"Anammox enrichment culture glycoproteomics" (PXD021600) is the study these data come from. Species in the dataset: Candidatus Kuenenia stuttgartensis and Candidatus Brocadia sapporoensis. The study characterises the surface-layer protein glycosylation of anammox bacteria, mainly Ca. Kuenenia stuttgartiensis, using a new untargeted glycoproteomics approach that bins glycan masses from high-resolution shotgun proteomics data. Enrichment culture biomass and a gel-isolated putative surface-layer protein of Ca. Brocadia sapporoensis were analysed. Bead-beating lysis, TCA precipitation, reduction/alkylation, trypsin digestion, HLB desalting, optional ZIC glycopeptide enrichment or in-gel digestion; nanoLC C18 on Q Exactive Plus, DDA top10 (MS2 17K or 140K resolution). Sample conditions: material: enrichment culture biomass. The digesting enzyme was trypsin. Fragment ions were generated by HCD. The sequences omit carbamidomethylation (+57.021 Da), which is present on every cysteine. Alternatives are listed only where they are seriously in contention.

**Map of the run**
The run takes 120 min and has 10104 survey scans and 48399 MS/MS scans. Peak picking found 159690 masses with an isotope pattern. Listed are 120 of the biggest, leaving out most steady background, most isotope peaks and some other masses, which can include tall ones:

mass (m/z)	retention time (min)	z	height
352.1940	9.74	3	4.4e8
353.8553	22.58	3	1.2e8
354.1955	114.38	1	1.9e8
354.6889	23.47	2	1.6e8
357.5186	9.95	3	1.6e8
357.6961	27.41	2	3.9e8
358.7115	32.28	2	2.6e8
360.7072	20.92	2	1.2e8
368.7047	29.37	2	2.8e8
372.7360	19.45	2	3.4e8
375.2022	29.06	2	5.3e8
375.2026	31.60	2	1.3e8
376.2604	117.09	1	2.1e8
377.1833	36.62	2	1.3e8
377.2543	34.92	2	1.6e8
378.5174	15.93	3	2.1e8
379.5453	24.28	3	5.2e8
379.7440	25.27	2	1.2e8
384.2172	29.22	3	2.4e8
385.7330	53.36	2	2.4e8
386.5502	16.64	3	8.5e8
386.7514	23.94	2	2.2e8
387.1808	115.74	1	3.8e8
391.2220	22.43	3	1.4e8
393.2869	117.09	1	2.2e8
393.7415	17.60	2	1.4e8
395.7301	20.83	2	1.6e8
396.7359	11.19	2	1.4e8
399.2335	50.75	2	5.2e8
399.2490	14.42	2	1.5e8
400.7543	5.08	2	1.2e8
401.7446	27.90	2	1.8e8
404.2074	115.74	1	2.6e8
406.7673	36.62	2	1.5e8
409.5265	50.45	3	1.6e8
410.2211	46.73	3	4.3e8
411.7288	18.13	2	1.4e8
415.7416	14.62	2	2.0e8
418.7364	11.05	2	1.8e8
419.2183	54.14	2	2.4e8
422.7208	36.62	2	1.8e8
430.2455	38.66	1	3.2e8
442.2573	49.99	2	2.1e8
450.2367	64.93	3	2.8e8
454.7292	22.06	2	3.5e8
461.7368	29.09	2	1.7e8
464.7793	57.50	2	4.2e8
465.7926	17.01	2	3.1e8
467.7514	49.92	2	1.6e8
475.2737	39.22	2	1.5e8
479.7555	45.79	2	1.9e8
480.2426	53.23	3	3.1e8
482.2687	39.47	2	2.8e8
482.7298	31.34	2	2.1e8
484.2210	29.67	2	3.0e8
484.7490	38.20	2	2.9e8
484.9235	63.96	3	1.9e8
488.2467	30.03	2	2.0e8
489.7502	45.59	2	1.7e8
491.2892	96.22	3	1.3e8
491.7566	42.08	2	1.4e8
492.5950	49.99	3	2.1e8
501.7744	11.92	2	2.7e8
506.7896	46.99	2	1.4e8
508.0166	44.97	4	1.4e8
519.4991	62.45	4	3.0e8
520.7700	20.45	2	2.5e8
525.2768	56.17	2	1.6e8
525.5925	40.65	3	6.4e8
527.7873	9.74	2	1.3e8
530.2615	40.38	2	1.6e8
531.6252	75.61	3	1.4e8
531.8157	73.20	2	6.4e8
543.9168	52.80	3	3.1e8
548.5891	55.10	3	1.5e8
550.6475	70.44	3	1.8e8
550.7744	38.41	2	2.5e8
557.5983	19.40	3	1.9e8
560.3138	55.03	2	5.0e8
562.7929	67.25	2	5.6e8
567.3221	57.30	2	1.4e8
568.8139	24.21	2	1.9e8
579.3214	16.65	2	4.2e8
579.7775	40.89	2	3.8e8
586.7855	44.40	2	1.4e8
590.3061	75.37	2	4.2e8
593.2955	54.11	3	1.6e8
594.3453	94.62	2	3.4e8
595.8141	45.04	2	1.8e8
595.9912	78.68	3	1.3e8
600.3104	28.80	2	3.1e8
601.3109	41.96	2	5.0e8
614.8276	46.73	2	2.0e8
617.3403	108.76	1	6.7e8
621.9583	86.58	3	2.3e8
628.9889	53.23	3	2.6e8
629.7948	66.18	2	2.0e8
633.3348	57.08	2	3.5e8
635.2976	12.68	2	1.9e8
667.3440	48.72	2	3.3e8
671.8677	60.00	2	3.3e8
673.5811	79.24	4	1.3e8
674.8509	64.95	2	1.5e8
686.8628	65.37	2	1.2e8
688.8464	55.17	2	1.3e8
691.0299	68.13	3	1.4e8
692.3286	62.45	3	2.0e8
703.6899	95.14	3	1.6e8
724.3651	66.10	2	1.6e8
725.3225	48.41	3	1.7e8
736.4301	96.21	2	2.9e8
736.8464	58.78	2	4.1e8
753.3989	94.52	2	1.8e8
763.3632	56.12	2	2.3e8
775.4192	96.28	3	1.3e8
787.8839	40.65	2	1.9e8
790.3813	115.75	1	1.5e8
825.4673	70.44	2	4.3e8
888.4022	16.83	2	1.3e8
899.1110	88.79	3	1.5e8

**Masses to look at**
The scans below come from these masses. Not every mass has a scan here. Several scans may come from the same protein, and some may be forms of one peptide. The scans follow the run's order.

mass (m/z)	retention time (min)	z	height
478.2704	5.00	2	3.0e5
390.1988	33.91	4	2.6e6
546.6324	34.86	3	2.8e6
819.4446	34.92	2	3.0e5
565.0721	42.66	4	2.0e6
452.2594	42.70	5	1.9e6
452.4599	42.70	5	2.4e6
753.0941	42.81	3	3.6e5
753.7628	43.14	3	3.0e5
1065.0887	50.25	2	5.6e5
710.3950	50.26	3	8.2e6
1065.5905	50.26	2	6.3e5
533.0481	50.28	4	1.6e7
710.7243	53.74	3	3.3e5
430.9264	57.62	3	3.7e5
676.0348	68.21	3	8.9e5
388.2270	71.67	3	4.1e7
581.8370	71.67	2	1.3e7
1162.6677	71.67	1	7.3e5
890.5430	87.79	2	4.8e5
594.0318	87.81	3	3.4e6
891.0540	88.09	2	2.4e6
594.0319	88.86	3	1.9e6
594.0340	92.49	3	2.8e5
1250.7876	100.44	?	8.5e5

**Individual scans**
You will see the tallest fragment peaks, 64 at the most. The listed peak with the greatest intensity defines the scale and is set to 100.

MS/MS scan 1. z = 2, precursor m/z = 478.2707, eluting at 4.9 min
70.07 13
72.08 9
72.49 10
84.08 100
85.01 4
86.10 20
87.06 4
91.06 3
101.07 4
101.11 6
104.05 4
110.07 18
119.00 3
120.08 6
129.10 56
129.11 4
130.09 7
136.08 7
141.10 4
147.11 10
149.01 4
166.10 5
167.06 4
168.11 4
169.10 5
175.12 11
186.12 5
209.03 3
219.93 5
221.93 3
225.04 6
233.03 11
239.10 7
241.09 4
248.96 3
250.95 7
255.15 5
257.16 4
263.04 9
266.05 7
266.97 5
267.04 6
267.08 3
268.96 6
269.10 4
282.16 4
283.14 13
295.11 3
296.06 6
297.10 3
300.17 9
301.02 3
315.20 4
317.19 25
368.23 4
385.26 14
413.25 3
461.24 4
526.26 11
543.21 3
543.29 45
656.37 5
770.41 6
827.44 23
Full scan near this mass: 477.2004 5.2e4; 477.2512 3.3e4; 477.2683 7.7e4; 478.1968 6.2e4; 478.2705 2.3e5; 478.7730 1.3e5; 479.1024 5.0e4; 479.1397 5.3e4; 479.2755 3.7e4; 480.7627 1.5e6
Best hit: KGNIPE(me)QR
Reliability: low, 50%
Close rivals: KGNIPEQR(me) (very low, 25%)
Too few site-determining ions to place the modification firmly.
Identified fragments for the first candidate: 84.08 is imm(K-NH3), 543.29 is y4, 827.44 is y7, 86.10 is imm(L/I), 385.26 is a4, 283.14 is b3-NH3, 70.07 is imm(P), 526.26 is y4-NH3, 175.12 is y1, 300.17 is b3, 770.41 is y6, 101.11 is a1, 656.37 is y5, 186.12 is b2, 169.10 is b2-NH3, 168.11 is b2-H2O, 282.16 is b3-H2O, 101.07 is imm(Q), 87.06 is imm(N), 413.25 is b4

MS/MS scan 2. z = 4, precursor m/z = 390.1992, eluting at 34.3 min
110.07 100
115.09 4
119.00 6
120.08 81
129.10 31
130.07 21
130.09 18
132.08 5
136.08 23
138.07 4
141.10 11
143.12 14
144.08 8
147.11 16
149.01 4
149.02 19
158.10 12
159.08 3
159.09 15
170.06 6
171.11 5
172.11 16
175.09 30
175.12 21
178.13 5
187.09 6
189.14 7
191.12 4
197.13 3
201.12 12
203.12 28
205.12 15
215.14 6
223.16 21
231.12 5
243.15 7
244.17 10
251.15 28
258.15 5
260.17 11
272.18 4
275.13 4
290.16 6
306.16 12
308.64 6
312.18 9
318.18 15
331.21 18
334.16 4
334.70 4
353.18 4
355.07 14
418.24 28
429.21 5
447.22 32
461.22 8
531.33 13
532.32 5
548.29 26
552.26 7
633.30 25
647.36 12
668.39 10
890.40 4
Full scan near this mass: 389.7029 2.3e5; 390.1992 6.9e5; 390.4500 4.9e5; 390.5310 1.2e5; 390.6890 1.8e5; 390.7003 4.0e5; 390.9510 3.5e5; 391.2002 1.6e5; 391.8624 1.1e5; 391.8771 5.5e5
Best hit: HLWDSNHHLSAAR(me)
Reliability: fairly high, 90%
Identified fragments: 110.07 is imm(H), 418.24 is y4, 251.15 is b2, 223.16 is a2, 331.21 is y3, 172.11 is y1-NH3, 159.09 is imm(W), 531.33 is y5, 260.17 is y2, 668.39 is y6, 243.15 is y2-NH3, 189.14 is y1, 552.26 is b4, 334.70 is y6^2, 890.40 is b7

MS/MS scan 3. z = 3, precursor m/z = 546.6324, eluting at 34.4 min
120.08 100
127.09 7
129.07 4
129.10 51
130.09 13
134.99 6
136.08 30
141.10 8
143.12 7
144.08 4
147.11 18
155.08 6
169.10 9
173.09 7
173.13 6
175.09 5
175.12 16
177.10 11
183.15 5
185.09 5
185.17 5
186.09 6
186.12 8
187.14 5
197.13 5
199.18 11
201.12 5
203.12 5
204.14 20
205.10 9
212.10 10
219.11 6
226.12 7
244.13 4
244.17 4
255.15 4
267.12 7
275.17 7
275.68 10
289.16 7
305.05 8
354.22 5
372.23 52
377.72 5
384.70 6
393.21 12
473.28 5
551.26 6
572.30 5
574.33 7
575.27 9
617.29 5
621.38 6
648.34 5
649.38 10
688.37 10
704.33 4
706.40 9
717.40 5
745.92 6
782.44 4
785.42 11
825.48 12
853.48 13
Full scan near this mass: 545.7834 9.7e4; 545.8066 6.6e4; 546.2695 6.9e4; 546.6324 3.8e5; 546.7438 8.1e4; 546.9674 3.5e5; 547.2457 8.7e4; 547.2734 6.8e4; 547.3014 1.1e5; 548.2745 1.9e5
Best hit: FGPNRPIAPNTTPAGK
Reliability: high, 99%
Identified fragments: 120.08 is imm(F), 372.23 is y4, 129.10 is y1-H2O, 204.14 is y2, 147.11 is y1, 853.48 is b8, 130.09 is y1-NH3, 393.21 is y8^2, 825.48 is a8, 785.42 is y8, 177.10 is a2, 212.10 is internal-PN, 649.38 is internal-PNRPIA, 688.37 is y7, 205.10 is b2, 169.10 is internal-AP, 141.10 is internal-AP-CO, 186.12 is y2-H2O, 226.12 is internal-PAG, 574.33 is y6, 275.17 is y3, 127.09 is internal-GP-CO, 745.92 is y15^2, 384.70 is y8-NH3^2, 155.08 is internal-GP, 717.40 is y14^2, 354.22 is y4-H2O, 473.28 is y5, 572.30 is b5, 129.07 is internal-AG, 782.44 is b7

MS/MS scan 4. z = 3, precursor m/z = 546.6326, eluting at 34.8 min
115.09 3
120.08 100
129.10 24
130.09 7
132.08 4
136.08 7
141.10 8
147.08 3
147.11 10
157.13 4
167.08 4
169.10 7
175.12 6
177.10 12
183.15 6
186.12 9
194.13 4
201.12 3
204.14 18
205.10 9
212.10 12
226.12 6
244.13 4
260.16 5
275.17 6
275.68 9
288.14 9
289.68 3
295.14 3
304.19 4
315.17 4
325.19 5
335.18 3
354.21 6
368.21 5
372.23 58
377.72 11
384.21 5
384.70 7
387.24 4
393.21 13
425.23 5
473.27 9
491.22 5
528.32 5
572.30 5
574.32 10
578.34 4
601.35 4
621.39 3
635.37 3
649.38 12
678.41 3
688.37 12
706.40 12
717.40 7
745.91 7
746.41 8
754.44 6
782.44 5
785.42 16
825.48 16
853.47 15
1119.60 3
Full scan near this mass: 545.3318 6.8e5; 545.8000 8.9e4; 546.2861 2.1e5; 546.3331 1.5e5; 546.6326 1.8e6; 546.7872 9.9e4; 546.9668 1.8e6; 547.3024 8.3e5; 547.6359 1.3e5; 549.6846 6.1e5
Same precursor as scan 3 and at about the same time. Shared peaks include scan 3's y4, y5, y6, y7, y8, y8^2, y14^2 and y15^2.
Best hit: FGPNRPIAPNTTPAGK
Reliability: high, 99%
Identified fragments: 120.08 is imm(F), 372.23 is y4, 129.10 is y1-H2O, 204.14 is y2, 825.48 is a8, 785.42 is y8, 853.47 is b8, 393.21 is y8^2, 177.10 is a2, 212.10 is internal-PN, 649.38 is internal-PNRPIA, 688.37 is y7, 147.11 is y1, 574.32 is y6, 205.10 is b2, 473.27 is y5, 186.12 is y2-H2O, 746.41 is y15^2 M+1, 141.10 is internal-AP-CO, 130.09 is y1-NH3, 717.40 is y14^2, 745.91 is y15^2, 384.70 is y8-NH3^2, 169.10 is internal-AP, 275.17 is y3, 354.21 is y4-H2O, 226.12 is internal-PAG, 754.44 is a7, 572.30 is b5, 368.21 is internal-PNR, 782.44 is b7, 425.23 is internal-GPNR, 384.21 is y8-H2O^2, 578.34 is internal-PNRPI, 335.18 is b6^2

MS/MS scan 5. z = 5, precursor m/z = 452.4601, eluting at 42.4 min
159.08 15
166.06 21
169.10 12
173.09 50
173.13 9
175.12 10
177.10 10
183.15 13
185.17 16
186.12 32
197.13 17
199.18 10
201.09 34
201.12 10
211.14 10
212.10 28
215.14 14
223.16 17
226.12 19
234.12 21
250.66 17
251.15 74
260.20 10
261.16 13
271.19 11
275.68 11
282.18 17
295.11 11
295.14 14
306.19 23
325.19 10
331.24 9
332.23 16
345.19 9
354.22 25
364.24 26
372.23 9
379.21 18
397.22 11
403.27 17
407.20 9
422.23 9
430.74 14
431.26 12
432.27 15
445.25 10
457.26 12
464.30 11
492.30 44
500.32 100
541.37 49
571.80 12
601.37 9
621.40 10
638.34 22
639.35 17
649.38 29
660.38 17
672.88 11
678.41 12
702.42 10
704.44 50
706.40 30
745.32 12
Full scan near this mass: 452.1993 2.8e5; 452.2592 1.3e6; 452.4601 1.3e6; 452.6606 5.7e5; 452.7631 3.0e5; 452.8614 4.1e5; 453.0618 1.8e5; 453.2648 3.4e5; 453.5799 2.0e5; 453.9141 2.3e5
Best hit: IHIAGFGPNRPIAPNTTPAGKK picked at isotope +1
Reliability: high, 99%
Identified fragments: 500.32 is y5, 251.15 is b2, 492.30 is b5, 649.38 is internal-PNRPIA, 364.24 is b3, 354.22 is internal-PAGK, 226.12 is internal-PAG, 379.21 is internal-HIAG, 223.16 is a2, 250.66 is y5^2, 282.18 is internal-PIA, 403.27 is y4, 332.23 is y3, 457.26 is y9^2, 672.88 is b13^2, 464.30 is a5, 397.22 is b8^2, 702.42 is y7, 601.37 is y6

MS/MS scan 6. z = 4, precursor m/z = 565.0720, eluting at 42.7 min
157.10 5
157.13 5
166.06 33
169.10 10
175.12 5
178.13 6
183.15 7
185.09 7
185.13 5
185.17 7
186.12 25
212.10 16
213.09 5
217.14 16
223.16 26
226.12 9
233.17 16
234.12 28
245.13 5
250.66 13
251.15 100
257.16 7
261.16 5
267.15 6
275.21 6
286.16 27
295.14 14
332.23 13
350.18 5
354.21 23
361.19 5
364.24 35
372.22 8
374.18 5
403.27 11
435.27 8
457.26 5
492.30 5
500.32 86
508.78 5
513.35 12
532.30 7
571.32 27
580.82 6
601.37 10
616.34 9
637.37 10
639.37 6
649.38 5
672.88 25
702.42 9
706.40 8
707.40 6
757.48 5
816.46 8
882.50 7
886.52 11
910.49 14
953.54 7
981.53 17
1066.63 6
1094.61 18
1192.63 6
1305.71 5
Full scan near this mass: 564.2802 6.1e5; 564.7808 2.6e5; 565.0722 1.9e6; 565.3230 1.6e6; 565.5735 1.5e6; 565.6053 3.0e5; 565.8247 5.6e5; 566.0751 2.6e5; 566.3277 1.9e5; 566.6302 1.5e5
Best hit: IHIAGFGPNRPIAPNTTPAGKK
Reliability: high, 99%
Identified fragments: 251.15 is b2, 500.32 is y5, 364.24 is b3, 223.16 is a2, 186.12 is internal-GK, 672.88 is b13^2, 354.21 is internal-PAGK, 212.10 is internal-PN, 250.66 is y5^2, 332.23 is y3, 403.27 is y4, 637.37 is b12^2, 169.10 is internal-AP, 601.37 is y6, 226.12 is internal-PAG, 702.42 is y7, 816.46 is y8, 435.27 is b4, 532.30 is b10^2, 257.16 is internal-AGK, 580.82 is b11^2, 275.21 is y2, 639.37 is b6, 649.38 is internal-PNRPIA, 492.30 is b5, 457.26 is y9^2, 185.13 is internal-IA, 157.13 is internal-IA-CO

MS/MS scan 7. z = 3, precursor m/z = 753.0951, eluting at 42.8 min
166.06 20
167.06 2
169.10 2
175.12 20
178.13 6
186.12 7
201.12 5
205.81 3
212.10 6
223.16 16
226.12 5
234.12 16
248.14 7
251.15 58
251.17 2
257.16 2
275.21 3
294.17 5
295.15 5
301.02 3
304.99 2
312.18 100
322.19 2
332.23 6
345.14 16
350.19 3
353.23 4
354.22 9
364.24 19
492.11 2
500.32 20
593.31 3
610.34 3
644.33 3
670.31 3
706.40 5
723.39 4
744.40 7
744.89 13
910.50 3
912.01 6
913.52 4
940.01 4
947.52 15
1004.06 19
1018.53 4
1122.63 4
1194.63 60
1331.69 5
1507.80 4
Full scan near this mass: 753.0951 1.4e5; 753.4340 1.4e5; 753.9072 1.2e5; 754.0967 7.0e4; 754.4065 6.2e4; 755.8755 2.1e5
The same neutral mass as scan 6, in a different charge state and at about the same time. Recurring here: that scan's b2, b3, y2, y3 and y5.
Best hit: IHIAGFGPNRPIAPNTTPAGKK
Reliability: fairly high, 90%
Identified fragments: 251.15 is b2, 500.32 is y5, 1004.06 is y20^2, 364.24 is b3, 223.16 is a2, 947.52 is y19^2, 354.22 is internal-PAGK, 912.01 is y18^2, 332.23 is y3, 226.12 is internal-PAG, 913.52 is y9, 275.21 is y2, 322.19 is internal-HIA, 257.16 is internal-AGK

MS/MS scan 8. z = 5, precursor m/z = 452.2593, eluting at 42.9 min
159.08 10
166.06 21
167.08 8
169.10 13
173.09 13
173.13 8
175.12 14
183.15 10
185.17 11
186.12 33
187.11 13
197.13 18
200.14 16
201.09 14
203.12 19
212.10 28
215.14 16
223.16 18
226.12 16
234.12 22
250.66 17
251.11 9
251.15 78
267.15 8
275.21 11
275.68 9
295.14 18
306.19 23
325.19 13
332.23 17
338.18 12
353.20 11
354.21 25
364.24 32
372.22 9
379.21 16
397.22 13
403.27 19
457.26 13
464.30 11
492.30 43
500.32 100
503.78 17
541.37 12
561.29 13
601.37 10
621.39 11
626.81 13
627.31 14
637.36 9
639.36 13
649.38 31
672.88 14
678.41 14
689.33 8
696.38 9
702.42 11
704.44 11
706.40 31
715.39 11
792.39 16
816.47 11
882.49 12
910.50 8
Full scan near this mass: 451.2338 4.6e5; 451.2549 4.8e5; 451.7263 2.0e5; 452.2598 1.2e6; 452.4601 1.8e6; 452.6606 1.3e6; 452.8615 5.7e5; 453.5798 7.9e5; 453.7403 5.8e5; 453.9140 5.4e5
Same neutral mass as scan 6, at another charge and at about the same time. Recurring here: scan 6's y3, y4, y5, y5^2, y6, y7, y8 and y9^2.
Best hit: IHIAGFGPNRPIAPNTTPAGKK
Reliability: high, 99%
Identified fragments: 500.32 is y5, 251.15 is b2, 492.30 is b5, 364.24 is b3, 649.38 is internal-PNRPIA, 354.21 is internal-PAGK, 403.27 is y4, 223.16 is a2, 250.66 is y5^2, 332.23 is y3, 379.21 is internal-HIAG, 226.12 is internal-PAG, 672.88 is b13^2, 397.22 is b8^2, 457.26 is y9^2, 639.36 is b6, 275.21 is y2, 702.42 is y7, 816.47 is y8, 601.37 is y6, 637.36 is b12^2, 696.38 is b7

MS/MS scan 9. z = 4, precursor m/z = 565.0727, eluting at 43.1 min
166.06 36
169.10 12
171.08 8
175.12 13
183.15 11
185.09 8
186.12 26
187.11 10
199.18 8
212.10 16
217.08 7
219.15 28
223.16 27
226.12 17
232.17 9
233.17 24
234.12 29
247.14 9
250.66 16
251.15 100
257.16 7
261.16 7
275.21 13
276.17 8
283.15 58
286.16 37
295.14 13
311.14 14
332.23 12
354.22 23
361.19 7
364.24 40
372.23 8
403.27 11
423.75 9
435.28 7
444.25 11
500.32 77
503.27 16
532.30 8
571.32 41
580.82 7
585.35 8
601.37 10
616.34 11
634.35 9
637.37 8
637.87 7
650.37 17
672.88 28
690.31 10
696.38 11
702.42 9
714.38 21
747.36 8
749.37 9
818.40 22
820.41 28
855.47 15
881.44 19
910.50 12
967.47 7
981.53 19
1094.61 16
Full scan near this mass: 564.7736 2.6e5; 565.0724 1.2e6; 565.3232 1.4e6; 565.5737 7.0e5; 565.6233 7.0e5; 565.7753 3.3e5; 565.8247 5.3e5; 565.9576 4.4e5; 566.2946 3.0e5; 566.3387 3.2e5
The same neutral mass as scan 8, at another charge and at about the same time. Recurring here: that scan's b13^2, y2, y3, y4, y5, y5^2, y6 and y7.
Best hit: IHIAGFGPNRPIAPNTTPAGKK
Reliability: high, 99%
Identified fragments: 251.15 is b2, 500.32 is y5, 364.24 is b3, 672.88 is b13^2, 223.16 is a2, 354.22 is internal-PAGK, 226.12 is internal-PAG, 250.66 is y5^2, 275.21 is y2, 332.23 is y3, 696.38 is b7, 403.27 is y4, 601.37 is y6, 702.42 is y7, 532.30 is b10^2, 580.82 is b11^2, 435.28 is b4, 257.16 is internal-AGK

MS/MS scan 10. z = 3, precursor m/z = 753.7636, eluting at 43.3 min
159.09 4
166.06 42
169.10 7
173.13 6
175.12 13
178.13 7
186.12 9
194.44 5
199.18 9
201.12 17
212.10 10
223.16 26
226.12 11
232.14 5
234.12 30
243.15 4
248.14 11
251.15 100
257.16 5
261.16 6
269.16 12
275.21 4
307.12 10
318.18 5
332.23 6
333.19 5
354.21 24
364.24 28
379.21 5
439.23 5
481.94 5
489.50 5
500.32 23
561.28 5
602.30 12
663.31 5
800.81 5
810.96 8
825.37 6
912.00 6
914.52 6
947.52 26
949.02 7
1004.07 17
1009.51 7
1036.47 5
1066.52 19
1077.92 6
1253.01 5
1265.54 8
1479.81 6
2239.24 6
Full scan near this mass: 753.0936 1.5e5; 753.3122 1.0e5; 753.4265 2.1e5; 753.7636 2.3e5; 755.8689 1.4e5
Best hit: IHIAGFGPNRPIAPNTTPAGKK picked at isotope +2
Reliability: fairly high, 90%
Identified fragments: 251.15 is b2, 364.24 is b3, 947.52 is y19^2, 223.16 is a2, 354.21 is internal-PAGK, 500.32 is y5, 1004.07 is y20^2, 226.12 is internal-PAG, 912.00 is y18^2, 332.23 is y3, 257.16 is internal-AGK, 379.21 is internal-HIAG, 275.21 is y2

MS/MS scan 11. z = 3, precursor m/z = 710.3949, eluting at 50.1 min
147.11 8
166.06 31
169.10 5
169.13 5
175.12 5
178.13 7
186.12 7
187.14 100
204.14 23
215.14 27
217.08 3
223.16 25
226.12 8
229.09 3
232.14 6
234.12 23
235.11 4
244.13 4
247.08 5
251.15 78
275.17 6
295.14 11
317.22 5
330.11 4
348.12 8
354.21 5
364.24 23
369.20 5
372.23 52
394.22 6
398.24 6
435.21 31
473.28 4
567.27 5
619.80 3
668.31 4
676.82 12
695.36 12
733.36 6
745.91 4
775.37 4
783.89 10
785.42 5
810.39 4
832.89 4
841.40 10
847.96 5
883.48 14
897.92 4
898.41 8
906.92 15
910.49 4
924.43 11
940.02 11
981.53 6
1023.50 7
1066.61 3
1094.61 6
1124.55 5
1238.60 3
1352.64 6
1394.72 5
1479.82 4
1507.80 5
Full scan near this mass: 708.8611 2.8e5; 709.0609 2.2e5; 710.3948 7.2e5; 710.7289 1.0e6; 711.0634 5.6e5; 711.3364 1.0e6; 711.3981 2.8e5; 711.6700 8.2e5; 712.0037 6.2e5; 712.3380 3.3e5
Relative to scan 6, this peptide measures about 128.10 Da lighter. Shared peaks include scan 6's b2 and b3. Moved by the same mass: that scan's y2 to 147.11 (y1 here), y3 to 204.14 (y2 here), y4 to 275.17 (y3 here), y5 to 372.23 (y4 here), y6 to 473.28 (y5 here).
Best hit: IHIAGFGPNRPIAPNTTPAGK
Reliability: high, 99%
Identified fragments: 251.15 is b2, 372.23 is y4, 223.16 is a2, 364.24 is b3, 204.14 is y2, 883.48 is y18^2, 940.02 is y19^2, 226.12 is internal-PAG, 147.11 is y1, 186.12 is y2-H2O, 275.17 is y3, 354.21 is y4-H2O, 785.42 is y8, 847.96 is y17^2, 473.28 is y5, 745.91 is y15^2

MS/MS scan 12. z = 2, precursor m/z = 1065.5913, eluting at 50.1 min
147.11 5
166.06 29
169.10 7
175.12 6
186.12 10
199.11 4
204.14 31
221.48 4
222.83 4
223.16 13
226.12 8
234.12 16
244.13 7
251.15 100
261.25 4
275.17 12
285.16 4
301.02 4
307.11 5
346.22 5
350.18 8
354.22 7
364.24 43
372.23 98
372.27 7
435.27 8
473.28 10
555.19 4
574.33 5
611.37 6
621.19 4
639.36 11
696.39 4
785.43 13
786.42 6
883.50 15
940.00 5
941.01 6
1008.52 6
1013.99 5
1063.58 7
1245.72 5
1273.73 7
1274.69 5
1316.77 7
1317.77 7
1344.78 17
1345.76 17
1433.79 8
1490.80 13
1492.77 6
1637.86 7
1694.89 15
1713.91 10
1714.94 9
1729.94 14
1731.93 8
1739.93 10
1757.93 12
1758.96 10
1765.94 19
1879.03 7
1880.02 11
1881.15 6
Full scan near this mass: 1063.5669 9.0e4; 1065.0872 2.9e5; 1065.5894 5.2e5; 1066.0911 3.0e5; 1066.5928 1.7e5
Best hit: IHIAGFGPNRPIAPNTTPAGK picked at isotope +1
Reliability: high, 99%
Identified fragments: 251.15 is b2, 372.23 is y4, 364.24 is b3, 204.14 is y2, 1765.94 is y18, 1344.78 is b13, 1694.89 is y17, 785.43 is y8, 1490.80 is y15, 223.16 is a2, 275.17 is y3, 1757.93 is b17, 639.36 is b6, 1880.02 is y19 M+1, 473.28 is y5, 1739.93 is b17-H2O, 186.12 is y2-H2O, 435.27 is b4, 1433.79 is y14, 226.12 is internal-PAG, 354.22 is y4-H2O, 1063.58 is b10, 1273.73 is b12, 1637.86 is y16, 1317.77 is a13 M+1, 1316.77 is a13, 1879.03 is y19, 169.10 is internal-AP, 611.37 is a6, 574.33 is y6, 1245.72 is a12, 940.00 is y19^2, 147.11 is y1, 346.22 is b3-H2O, 696.39 is b7, 199.11 is internal-TP

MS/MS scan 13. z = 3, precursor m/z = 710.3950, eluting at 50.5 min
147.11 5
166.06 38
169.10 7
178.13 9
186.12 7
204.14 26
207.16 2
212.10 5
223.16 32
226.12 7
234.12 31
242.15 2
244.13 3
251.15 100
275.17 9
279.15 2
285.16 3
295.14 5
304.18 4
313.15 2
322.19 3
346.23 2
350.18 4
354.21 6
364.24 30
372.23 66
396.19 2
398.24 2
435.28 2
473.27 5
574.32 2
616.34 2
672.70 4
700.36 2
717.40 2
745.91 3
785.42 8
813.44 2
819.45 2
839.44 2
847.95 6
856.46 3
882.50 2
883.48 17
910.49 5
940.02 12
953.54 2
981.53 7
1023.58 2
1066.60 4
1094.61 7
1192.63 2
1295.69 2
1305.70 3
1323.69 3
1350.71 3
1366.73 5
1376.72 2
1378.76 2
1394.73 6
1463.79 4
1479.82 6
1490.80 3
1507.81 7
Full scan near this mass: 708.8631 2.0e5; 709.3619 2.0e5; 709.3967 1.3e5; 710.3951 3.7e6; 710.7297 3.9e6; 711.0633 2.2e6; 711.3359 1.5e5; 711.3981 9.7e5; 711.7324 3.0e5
The same precursor as scan 11 and at about the same time. Recurring here: that scan's y3, y4, y5, y8, y15^2, y17^2, y18^2 and y19^2.
Best hit: IHIAGFGPNRPIAPNTTPAGK
Reliability: high, 99%
Identified fragments: 251.15 is b2, 372.23 is y4, 223.16 is a2, 364.24 is b3, 204.14 is y2, 883.48 is y18^2, 940.02 is y19^2, 275.17 is y3, 785.42 is y8, 186.12 is y2-H2O, 226.12 is internal-PAG, 169.10 is internal-AP, 354.21 is y4-H2O, 847.95 is y17^2, 147.11 is y1, 473.27 is y5, 295.14 is internal-PNT-H2O, 212.10 is internal-PN, 672.70 is y20^3, 745.91 is y15^2, 856.46 is y9, 1490.80 is y15, 322.19 is internal-HIA, 313.15 is internal-PNT, 346.23 is b3-H2O, 242.15 is internal-IAG, 574.32 is y6, 819.45 is y16^2, 435.28 is b4, 717.40 is y14^2

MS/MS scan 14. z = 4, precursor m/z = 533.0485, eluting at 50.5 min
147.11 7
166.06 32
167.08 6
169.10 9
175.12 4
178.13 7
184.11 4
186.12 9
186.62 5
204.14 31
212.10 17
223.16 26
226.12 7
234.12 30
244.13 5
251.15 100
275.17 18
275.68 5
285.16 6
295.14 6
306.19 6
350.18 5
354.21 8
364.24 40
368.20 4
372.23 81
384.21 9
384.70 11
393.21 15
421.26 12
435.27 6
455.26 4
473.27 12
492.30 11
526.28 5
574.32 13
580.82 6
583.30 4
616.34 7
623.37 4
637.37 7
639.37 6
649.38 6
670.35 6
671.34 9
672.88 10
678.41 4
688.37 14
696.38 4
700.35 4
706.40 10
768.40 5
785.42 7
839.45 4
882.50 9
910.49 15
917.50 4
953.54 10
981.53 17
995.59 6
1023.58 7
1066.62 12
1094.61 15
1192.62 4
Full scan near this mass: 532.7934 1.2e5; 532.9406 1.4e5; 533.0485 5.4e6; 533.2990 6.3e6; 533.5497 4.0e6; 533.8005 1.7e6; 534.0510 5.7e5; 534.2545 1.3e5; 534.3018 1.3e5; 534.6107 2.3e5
The same neutral mass as scan 13, at another charge and at about the same time. Recurring here: scan 13's b4, y1, y2, y3, y4, y5, y6 and y8.
Best hit: IHIAGFGPNRPIAPNTTPAGK
Reliability: high, 99%
Identified fragments: 251.15 is b2, 372.23 is y4, 364.24 is b3, 204.14 is y2, 223.16 is a2, 275.17 is y3, 212.10 is internal-PN, 393.21 is y8^2, 688.37 is y7, 574.32 is y6, 473.27 is y5, 492.30 is b5, 384.70 is y8-NH3^2, 672.88 is b13^2, 186.12 is y2-H2O, 169.10 is internal-AP, 671.34 is y7-NH3, 384.21 is y8-H2O^2, 354.21 is y4-H2O, 637.37 is b12^2, 147.11 is y1, 226.12 is internal-PAG, 785.42 is y8, 580.82 is b11^2, 435.27 is b4, 639.37 is b6, 649.38 is internal-PNRPIA, 670.35 is y7-H2O, 768.40 is y8-NH3, 186.62 is y4^2, 455.26 is y5-H2O, 696.38 is b7, 368.20 is internal-PNR, 184.11 is internal-PN-CO

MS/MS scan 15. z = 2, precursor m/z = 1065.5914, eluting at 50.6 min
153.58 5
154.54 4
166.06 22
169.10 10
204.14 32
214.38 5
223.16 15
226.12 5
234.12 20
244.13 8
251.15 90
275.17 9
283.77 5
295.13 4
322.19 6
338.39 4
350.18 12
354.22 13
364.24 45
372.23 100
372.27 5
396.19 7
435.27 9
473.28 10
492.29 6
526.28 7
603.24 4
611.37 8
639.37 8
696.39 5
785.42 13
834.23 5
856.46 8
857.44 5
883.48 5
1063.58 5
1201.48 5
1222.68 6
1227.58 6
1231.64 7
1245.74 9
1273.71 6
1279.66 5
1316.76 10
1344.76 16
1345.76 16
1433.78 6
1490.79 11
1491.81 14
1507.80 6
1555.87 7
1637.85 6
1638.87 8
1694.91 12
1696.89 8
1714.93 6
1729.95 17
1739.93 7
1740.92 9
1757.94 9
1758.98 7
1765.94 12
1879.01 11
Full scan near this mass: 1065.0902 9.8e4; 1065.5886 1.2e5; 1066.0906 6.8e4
Best hit: IHIAGFGPNRPIAPNTTPAGK picked at isotope +1
Reliability: high, 99%
Identified fragments: 372.23 is y4, 251.15 is b2, 364.24 is b3, 204.14 is y2, 1729.95 is a17, 1345.76 is b13 M+1, 1344.76 is b13, 223.16 is a2, 1491.81 is y15 M+1, 785.42 is y8, 354.22 is y4-H2O, 1694.91 is y17, 1765.94 is y18, 1490.79 is y15, 1879.01 is y19, 169.10 is internal-AP, 1316.76 is a13, 473.28 is y5, 1740.92 is b17-NH3, 1757.94 is b17, 275.17 is y3, 435.27 is b4, 1638.87 is b16-H2O, 856.46 is y9, 611.37 is a6, 639.37 is b6, 1739.93 is b17-H2O, 1555.87 is b15, 492.29 is b5, 1273.71 is b12, 322.19 is internal-HIA, 1637.85 is y16, 1433.78 is y14, 1222.68 is y12, 226.12 is internal-PAG, 696.39 is b7, 1063.58 is b10, 883.48 is y18^2

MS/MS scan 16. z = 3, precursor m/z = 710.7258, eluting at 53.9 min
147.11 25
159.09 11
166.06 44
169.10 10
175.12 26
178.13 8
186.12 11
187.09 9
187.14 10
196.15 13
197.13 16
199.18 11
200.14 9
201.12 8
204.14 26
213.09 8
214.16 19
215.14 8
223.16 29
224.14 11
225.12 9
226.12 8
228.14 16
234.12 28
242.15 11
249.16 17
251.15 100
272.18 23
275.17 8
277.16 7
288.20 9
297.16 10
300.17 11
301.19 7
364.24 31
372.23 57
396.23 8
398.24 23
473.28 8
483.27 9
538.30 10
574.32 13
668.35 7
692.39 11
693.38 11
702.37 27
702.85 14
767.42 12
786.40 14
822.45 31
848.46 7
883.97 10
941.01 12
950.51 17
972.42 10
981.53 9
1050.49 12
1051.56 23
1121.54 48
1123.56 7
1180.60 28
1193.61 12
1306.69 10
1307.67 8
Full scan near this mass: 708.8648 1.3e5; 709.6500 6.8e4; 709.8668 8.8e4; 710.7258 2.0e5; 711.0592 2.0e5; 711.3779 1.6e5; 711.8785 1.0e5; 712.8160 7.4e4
Against scan 14, the neutral mass is about 0.99 Da heavier. The peaks in common include scan 14's b2, b3, y1, y2, y3, y4, y5 and y6. Moved by the same mass: scan 14's y8 to 786.40.
Best hit: IHIAGFGPNRPIAPN(deam)TTPAGK
Reliability: high, 98%
Identified fragments: 251.15 is b2, 372.23 is y4, 364.24 is b3, 223.16 is a2, 204.14 is y2, 147.11 is y1, 228.14 is y5-H2O^2, 786.40 is y8, 574.32 is y6, 186.12 is y2-H2O, 242.15 is internal-IAG, 883.97 is y18^2, 473.28 is y5, 226.12 is internal-PAG, 275.17 is y3, 848.46 is y17^2

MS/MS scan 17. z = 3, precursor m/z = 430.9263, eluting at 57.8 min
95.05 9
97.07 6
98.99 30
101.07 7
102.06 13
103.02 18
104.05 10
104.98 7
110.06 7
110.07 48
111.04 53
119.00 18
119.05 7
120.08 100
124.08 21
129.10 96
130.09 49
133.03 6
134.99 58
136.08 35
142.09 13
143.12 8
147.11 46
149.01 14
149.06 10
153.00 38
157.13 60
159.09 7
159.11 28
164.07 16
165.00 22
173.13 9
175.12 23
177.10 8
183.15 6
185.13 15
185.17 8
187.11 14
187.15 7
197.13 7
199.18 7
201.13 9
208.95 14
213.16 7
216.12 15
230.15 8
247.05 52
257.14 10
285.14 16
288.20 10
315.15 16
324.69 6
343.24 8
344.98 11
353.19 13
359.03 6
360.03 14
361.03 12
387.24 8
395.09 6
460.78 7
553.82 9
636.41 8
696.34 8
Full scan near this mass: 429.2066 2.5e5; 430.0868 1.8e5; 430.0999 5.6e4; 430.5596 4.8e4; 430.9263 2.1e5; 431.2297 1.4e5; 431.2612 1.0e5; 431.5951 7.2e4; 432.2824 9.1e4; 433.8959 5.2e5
Best hit: ALSVFHFLTKK
Reliability: high, 99%
Identified fragments: 120.08 is imm(F), 129.10 is y1-H2O, 157.13 is a2, 130.09 is y1-NH3, 110.07 is imm(H), 147.11 is y1, 185.13 is b2, 553.82 is y9^2, 387.24 is y6^2, 343.24 is internal-LTK, 636.41 is y5, 460.78 is y7^2

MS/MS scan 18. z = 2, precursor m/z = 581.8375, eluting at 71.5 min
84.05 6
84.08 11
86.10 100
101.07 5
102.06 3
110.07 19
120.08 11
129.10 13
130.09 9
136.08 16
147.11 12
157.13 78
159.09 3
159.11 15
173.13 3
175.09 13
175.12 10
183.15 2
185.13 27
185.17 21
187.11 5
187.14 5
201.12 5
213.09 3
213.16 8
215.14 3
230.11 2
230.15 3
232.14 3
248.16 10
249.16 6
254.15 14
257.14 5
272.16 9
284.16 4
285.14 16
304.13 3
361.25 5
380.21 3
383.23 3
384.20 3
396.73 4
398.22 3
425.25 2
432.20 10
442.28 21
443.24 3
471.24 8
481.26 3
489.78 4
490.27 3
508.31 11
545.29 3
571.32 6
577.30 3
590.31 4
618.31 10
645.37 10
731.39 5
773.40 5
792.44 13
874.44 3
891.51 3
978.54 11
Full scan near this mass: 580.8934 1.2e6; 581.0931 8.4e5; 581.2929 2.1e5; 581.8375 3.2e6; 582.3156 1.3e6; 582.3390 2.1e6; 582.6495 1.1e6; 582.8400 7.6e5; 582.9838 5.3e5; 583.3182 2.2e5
Compared with scan 17, this peptide measures about 128.10 Da lighter. Recurring here: that scan's b2 and y1. Shifted by that mass, divided by the ion's charge: scan 17's y5 to 508.31 (y4 here), y7^2 to 396.73 (y6^2 here), y9^2 to 489.78 (y8^2 here).
Best hit: ALSVFHFLTK
Reliability: high, 99%
Identified fragments: 86.10 is imm(L/I), 157.13 is a2, 185.13 is b2, 110.07 is imm(H), 285.14 is internal-FH, 159.11 is internal-SV-CO, 254.15 is b3-H2O, 129.10 is y1-H2O, 792.44 is y6, 147.11 is y1, 120.08 is imm(F), 508.31 is y4, 84.08 is imm(K-NH3), 978.54 is y8, 432.20 is internal-FHF, 248.16 is y2, 645.37 is y5, 272.16 is b3, 130.09 is y1-NH3, 471.24 is internal-SVFH, 187.14 is internal-LT-CO, 201.12 is internal-LS, 361.25 is y3, 187.11 is internal-SV, 257.14 is internal-FH-CO, 396.73 is y6^2, 489.78 is y8^2, 384.20 is internal-VFH, 215.14 is internal-LT, 398.22 is internal-HFL, 173.13 is internal-LS-CO, 545.29 is internal-FHFL, 891.51 is y7, 230.15 is y2-H2O, 481.26 is y8-NH3^2

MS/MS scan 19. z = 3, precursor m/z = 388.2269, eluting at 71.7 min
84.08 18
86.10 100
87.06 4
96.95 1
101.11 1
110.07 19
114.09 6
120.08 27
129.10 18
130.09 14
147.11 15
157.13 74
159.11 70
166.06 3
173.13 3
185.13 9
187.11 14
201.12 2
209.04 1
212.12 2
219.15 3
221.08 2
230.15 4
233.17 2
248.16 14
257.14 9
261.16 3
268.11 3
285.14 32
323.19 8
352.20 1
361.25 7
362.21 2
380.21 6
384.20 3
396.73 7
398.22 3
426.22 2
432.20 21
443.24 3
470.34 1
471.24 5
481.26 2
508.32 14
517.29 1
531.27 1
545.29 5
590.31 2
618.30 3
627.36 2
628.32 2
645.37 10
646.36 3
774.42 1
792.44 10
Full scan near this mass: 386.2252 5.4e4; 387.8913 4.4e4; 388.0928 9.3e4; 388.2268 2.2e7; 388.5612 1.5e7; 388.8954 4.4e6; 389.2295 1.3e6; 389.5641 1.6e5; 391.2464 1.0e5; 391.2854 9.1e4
The same neutral mass as scan 18, at another charge and at about the same time. Shared peaks include that scan's b2, y1, y2, y3, y4, y5, y6 and y6^2.
Best hit: ALSVFHFLTK
Reliability: high, 99%
Identified fragments: 86.10 is imm(L/I), 157.13 is a2, 159.11 is internal-SV-CO, 285.14 is internal-FH, 120.08 is imm(F), 432.20 is internal-FHF, 110.07 is imm(H), 84.08 is imm(K-NH3), 129.10 is y1-H2O, 147.11 is y1, 187.11 is internal-SV, 508.32 is y4, 248.16 is y2, 130.09 is y1-NH3, 792.44 is y6, 645.37 is y5, 185.13 is b2, 257.14 is internal-FH-CO, 323.19 is y5^2, 396.73 is y6^2, 361.25 is y3, 545.29 is internal-FHFL, 471.24 is internal-SVFH, 230.15 is y2-H2O, 398.22 is internal-HFL, 384.20 is internal-VFH, 173.13 is internal-LS-CO, 261.16 is internal-FL, 201.12 is internal-LS, 362.21 is internal-FLT, 481.26 is y8-NH3^2, 233.17 is internal-FL-CO, 627.36 is y5-H2O, 531.27 is internal-VFHF, 101.11 is imm(K), 774.42 is y6-H2O

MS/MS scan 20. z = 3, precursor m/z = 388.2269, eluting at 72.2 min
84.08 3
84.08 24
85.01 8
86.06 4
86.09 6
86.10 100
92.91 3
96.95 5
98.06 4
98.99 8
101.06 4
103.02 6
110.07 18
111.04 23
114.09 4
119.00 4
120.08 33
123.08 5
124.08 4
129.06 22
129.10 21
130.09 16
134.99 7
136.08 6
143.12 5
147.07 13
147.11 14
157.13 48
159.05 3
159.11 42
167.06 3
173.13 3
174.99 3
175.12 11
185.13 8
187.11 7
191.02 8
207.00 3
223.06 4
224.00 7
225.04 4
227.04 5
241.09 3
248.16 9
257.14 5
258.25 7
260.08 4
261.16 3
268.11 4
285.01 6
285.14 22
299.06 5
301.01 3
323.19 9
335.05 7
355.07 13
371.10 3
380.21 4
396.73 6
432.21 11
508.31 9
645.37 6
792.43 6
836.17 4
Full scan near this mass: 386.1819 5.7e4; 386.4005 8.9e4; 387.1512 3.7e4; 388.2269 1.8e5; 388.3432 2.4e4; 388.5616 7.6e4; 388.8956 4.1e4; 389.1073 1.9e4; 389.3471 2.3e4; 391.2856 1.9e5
The same precursor as scan 19 and at about the same time. Recurring here: scan 19's b2, y1, y2, y4, y5, y5^2 and y6^2.
Best hit: ALSVFHFLTK
Reliability: high, 99%
Identified fragments: 86.10 is imm(L/I), 157.13 is a2, 159.11 is internal-SV-CO, 120.08 is imm(F), 84.08 is imm(K-NH3), 285.14 is internal-FH, 129.10 is y1-H2O, 110.07 is imm(H), 130.09 is y1-NH3, 147.11 is y1, 432.21 is internal-FHF, 323.19 is y5^2, 248.16 is y2, 508.31 is y4, 185.13 is b2, 187.11 is internal-SV, 396.73 is y6^2, 645.37 is y5, 257.14 is internal-FH-CO, 261.16 is internal-FL

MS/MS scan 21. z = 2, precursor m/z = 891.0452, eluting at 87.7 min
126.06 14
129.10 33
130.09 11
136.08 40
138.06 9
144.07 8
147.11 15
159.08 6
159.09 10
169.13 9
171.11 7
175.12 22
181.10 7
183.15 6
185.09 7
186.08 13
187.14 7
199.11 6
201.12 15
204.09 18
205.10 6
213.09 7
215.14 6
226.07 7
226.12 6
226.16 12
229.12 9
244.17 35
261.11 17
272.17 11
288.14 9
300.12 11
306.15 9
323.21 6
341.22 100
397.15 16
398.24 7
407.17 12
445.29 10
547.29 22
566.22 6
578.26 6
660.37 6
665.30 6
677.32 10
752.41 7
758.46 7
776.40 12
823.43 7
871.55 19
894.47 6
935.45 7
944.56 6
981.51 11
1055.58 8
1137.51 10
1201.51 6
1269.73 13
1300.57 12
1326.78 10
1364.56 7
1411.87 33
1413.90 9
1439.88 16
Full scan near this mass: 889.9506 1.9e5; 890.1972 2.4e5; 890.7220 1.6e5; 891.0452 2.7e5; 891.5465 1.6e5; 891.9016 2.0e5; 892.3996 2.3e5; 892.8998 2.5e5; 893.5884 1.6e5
Best hit: RVEFLILPTVASLPPK picked at isotope +1
Reliability: fairly high, 90%
Identified fragments: 341.22 is y3, 244.17 is y2, 129.10 is y1-H2O, 1411.87 is a13, 871.55 is b7, 1439.88 is b13, 147.11 is y1, 226.16 is y2-H2O, 130.09 is y1-NH3, 1326.78 is b12, 758.46 is b6, 323.21 is y3-H2O

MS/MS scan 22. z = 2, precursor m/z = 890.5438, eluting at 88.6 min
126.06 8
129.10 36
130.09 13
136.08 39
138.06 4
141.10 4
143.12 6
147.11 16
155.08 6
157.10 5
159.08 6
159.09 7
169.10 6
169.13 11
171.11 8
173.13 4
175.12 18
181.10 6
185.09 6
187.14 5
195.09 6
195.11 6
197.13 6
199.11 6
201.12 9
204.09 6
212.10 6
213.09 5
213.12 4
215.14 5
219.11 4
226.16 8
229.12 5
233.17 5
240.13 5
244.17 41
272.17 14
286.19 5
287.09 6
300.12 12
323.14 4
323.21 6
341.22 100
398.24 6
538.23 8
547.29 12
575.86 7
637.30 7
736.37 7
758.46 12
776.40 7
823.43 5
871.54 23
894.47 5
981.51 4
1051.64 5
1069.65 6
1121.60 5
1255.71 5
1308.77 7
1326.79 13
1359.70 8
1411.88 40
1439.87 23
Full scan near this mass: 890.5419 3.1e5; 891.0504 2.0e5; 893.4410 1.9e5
Best hit: RVEFLILPTVASLPPK
Reliability: fairly high, 90%
Identified fragments: 341.22 is y3, 244.17 is y2, 1411.88 is a13, 129.10 is y1-H2O, 1439.87 is b13, 871.54 is b7, 147.11 is y1, 130.09 is y1-NH3, 1326.79 is b12, 758.46 is b6, 226.16 is y2-H2O, 575.86 is b10-H2O^2, 1308.77 is b12-H2O, 323.21 is y3-H2O, 1069.65 is b9, 1051.64 is b9-H2O

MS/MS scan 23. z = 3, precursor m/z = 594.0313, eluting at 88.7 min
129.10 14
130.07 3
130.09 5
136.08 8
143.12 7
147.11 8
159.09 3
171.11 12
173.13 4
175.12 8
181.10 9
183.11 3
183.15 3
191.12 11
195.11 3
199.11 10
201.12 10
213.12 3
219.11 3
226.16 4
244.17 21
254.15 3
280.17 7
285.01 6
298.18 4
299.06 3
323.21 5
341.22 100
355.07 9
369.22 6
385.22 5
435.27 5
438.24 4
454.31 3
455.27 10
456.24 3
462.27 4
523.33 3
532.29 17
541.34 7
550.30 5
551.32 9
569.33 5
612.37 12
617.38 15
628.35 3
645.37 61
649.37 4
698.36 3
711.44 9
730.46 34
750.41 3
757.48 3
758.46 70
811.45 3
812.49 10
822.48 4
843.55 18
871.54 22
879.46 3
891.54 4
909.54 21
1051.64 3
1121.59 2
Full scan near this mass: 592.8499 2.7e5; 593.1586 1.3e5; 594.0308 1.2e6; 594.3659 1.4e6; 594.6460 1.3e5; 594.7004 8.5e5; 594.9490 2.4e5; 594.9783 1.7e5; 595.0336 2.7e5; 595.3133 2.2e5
The same neutral mass as scan 22, at another charge and at about the same time. The peaks in common include scan 22's b6, b7, y1, y2 and y3.
Best hit: RVEFLILPTVASLPPK
Reliability: high, 99%
Identified fragments: 341.22 is y3, 758.46 is b6, 645.37 is b5, 730.46 is a6, 871.54 is b7, 244.17 is y2, 909.54 is y9, 843.55 is a7, 532.29 is b4, 617.38 is a5, 129.10 is y1-H2O, 612.37 is y6, 171.11 is y3^2, 199.11 is internal-PT, 201.12 is internal-TV, 812.49 is y8, 455.27 is y9^2, 181.10 is internal-PT-H2O, 711.44 is y7, 147.11 is y1, 541.34 is y5, 369.22 is internal-PTVA, 130.09 is y1-NH3, 385.22 is b3, 323.21 is y3-H2O, 569.33 is internal-PTVASL, 226.16 is y2-H2O, 298.18 is y6-NH3^2, 173.13 is internal-TV-CO, 891.54 is y9-H2O, 1051.64 is b9-H2O, 183.11 is internal-TV-H2O, 628.35 is b5-NH3, 195.11 is internal-PP, 523.33 is y5-H2O

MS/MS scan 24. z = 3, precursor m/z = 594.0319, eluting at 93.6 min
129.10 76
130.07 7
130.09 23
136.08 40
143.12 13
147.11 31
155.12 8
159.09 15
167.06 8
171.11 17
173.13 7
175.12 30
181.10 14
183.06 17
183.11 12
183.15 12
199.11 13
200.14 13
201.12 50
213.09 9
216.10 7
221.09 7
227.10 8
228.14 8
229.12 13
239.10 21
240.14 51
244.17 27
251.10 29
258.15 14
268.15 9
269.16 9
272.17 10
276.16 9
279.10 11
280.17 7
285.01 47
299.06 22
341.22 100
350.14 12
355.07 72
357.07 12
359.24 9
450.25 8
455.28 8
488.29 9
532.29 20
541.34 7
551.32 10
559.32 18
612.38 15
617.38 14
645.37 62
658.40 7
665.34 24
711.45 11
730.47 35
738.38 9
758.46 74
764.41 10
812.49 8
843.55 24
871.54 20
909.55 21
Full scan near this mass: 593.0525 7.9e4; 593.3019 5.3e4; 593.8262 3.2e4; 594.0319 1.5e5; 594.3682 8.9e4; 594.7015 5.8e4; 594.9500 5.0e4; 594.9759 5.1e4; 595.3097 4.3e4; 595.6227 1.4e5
The same neutral mass as scan 22, at another charge, but 5 min later. Shared peaks include that scan's b6, b7, y1, y2 and y3.
Best hit: RVEFLILPTVASLPPK
Reliability: high, 99%
Identified fragments: 341.22 is y3, 129.10 is y1-H2O, 758.46 is b6, 645.37 is b5, 730.47 is a6, 147.11 is y1, 244.17 is y2, 843.55 is a7, 130.09 is y1-NH3, 909.55 is y9, 532.29 is b4, 871.54 is b7, 171.11 is y3^2, 612.38 is y6, 617.38 is a5, 258.15 is internal-VAS, 711.45 is y7, 455.28 is y9^2, 812.49 is y8, 541.34 is y5

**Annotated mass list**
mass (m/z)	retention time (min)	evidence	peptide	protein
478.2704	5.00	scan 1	KGNIPE(me)QR (only a guess)	MotB, if the peptide is right
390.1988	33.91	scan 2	HLWDSNHHLSAAR(me)	MotB
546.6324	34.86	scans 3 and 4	FGPNRPIAPNTTPAGK	MotB
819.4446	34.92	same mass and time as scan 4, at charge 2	FGPNRPIAPNTTPAGK	MotB
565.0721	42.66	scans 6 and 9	IHIAGFGPNRPIAPNTTPAGKK	MotB
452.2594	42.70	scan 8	IHIAGFGPNRPIAPNTTPAGKK	MotB
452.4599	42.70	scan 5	IHIAGFGPNRPIAPNTTPAGKK picked at isotope +1	MotB
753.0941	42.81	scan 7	IHIAGFGPNRPIAPNTTPAGKK	MotB
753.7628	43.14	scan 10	IHIAGFGPNRPIAPNTTPAGKK picked at isotope +2	MotB
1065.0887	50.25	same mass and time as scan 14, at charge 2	IHIAGFGPNRPIAPNTTPAGK	MotB
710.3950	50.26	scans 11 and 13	IHIAGFGPNRPIAPNTTPAGK	MotB
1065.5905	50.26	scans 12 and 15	IHIAGFGPNRPIAPNTTPAGK picked at isotope +1	MotB
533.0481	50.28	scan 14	IHIAGFGPNRPIAPNTTPAGK	MotB
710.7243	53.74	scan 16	IHIAGFGPNRPIAPN(deam)TTPAGK	MotB
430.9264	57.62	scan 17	ALSVFHFLTKK	MotB
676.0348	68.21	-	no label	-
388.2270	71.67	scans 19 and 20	ALSVFHFLTK	MotB
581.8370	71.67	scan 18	ALSVFHFLTK	MotB
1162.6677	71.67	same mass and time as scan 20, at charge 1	ALSVFHFLTK	MotB
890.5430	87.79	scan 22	RVEFLILPTVASLPPK	MotB
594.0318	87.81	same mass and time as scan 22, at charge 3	RVEFLILPTVASLPPK	MotB
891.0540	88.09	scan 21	RVEFLILPTVASLPPK picked at isotope +1	MotB
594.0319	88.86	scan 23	RVEFLILPTVASLPPK	MotB
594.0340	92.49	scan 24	RVEFLILPTVASLPPK	MotB
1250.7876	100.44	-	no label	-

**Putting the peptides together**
- Scans 2, 3, 4, 5, 6, 7, 8, 9, 10, 11, 12, 13, 14, 15, 16, 17, 18, 19, 20, 21, 22, 23 and 24: 7 peptides of Flagellar motor rotation protein MotB (MotB, Q1PZJ0, Kuenenia stuttgartiensis). These scans cover residues 146-169, 177-198 and 202-217 of its 223 residues. Scan 1 may belong here too.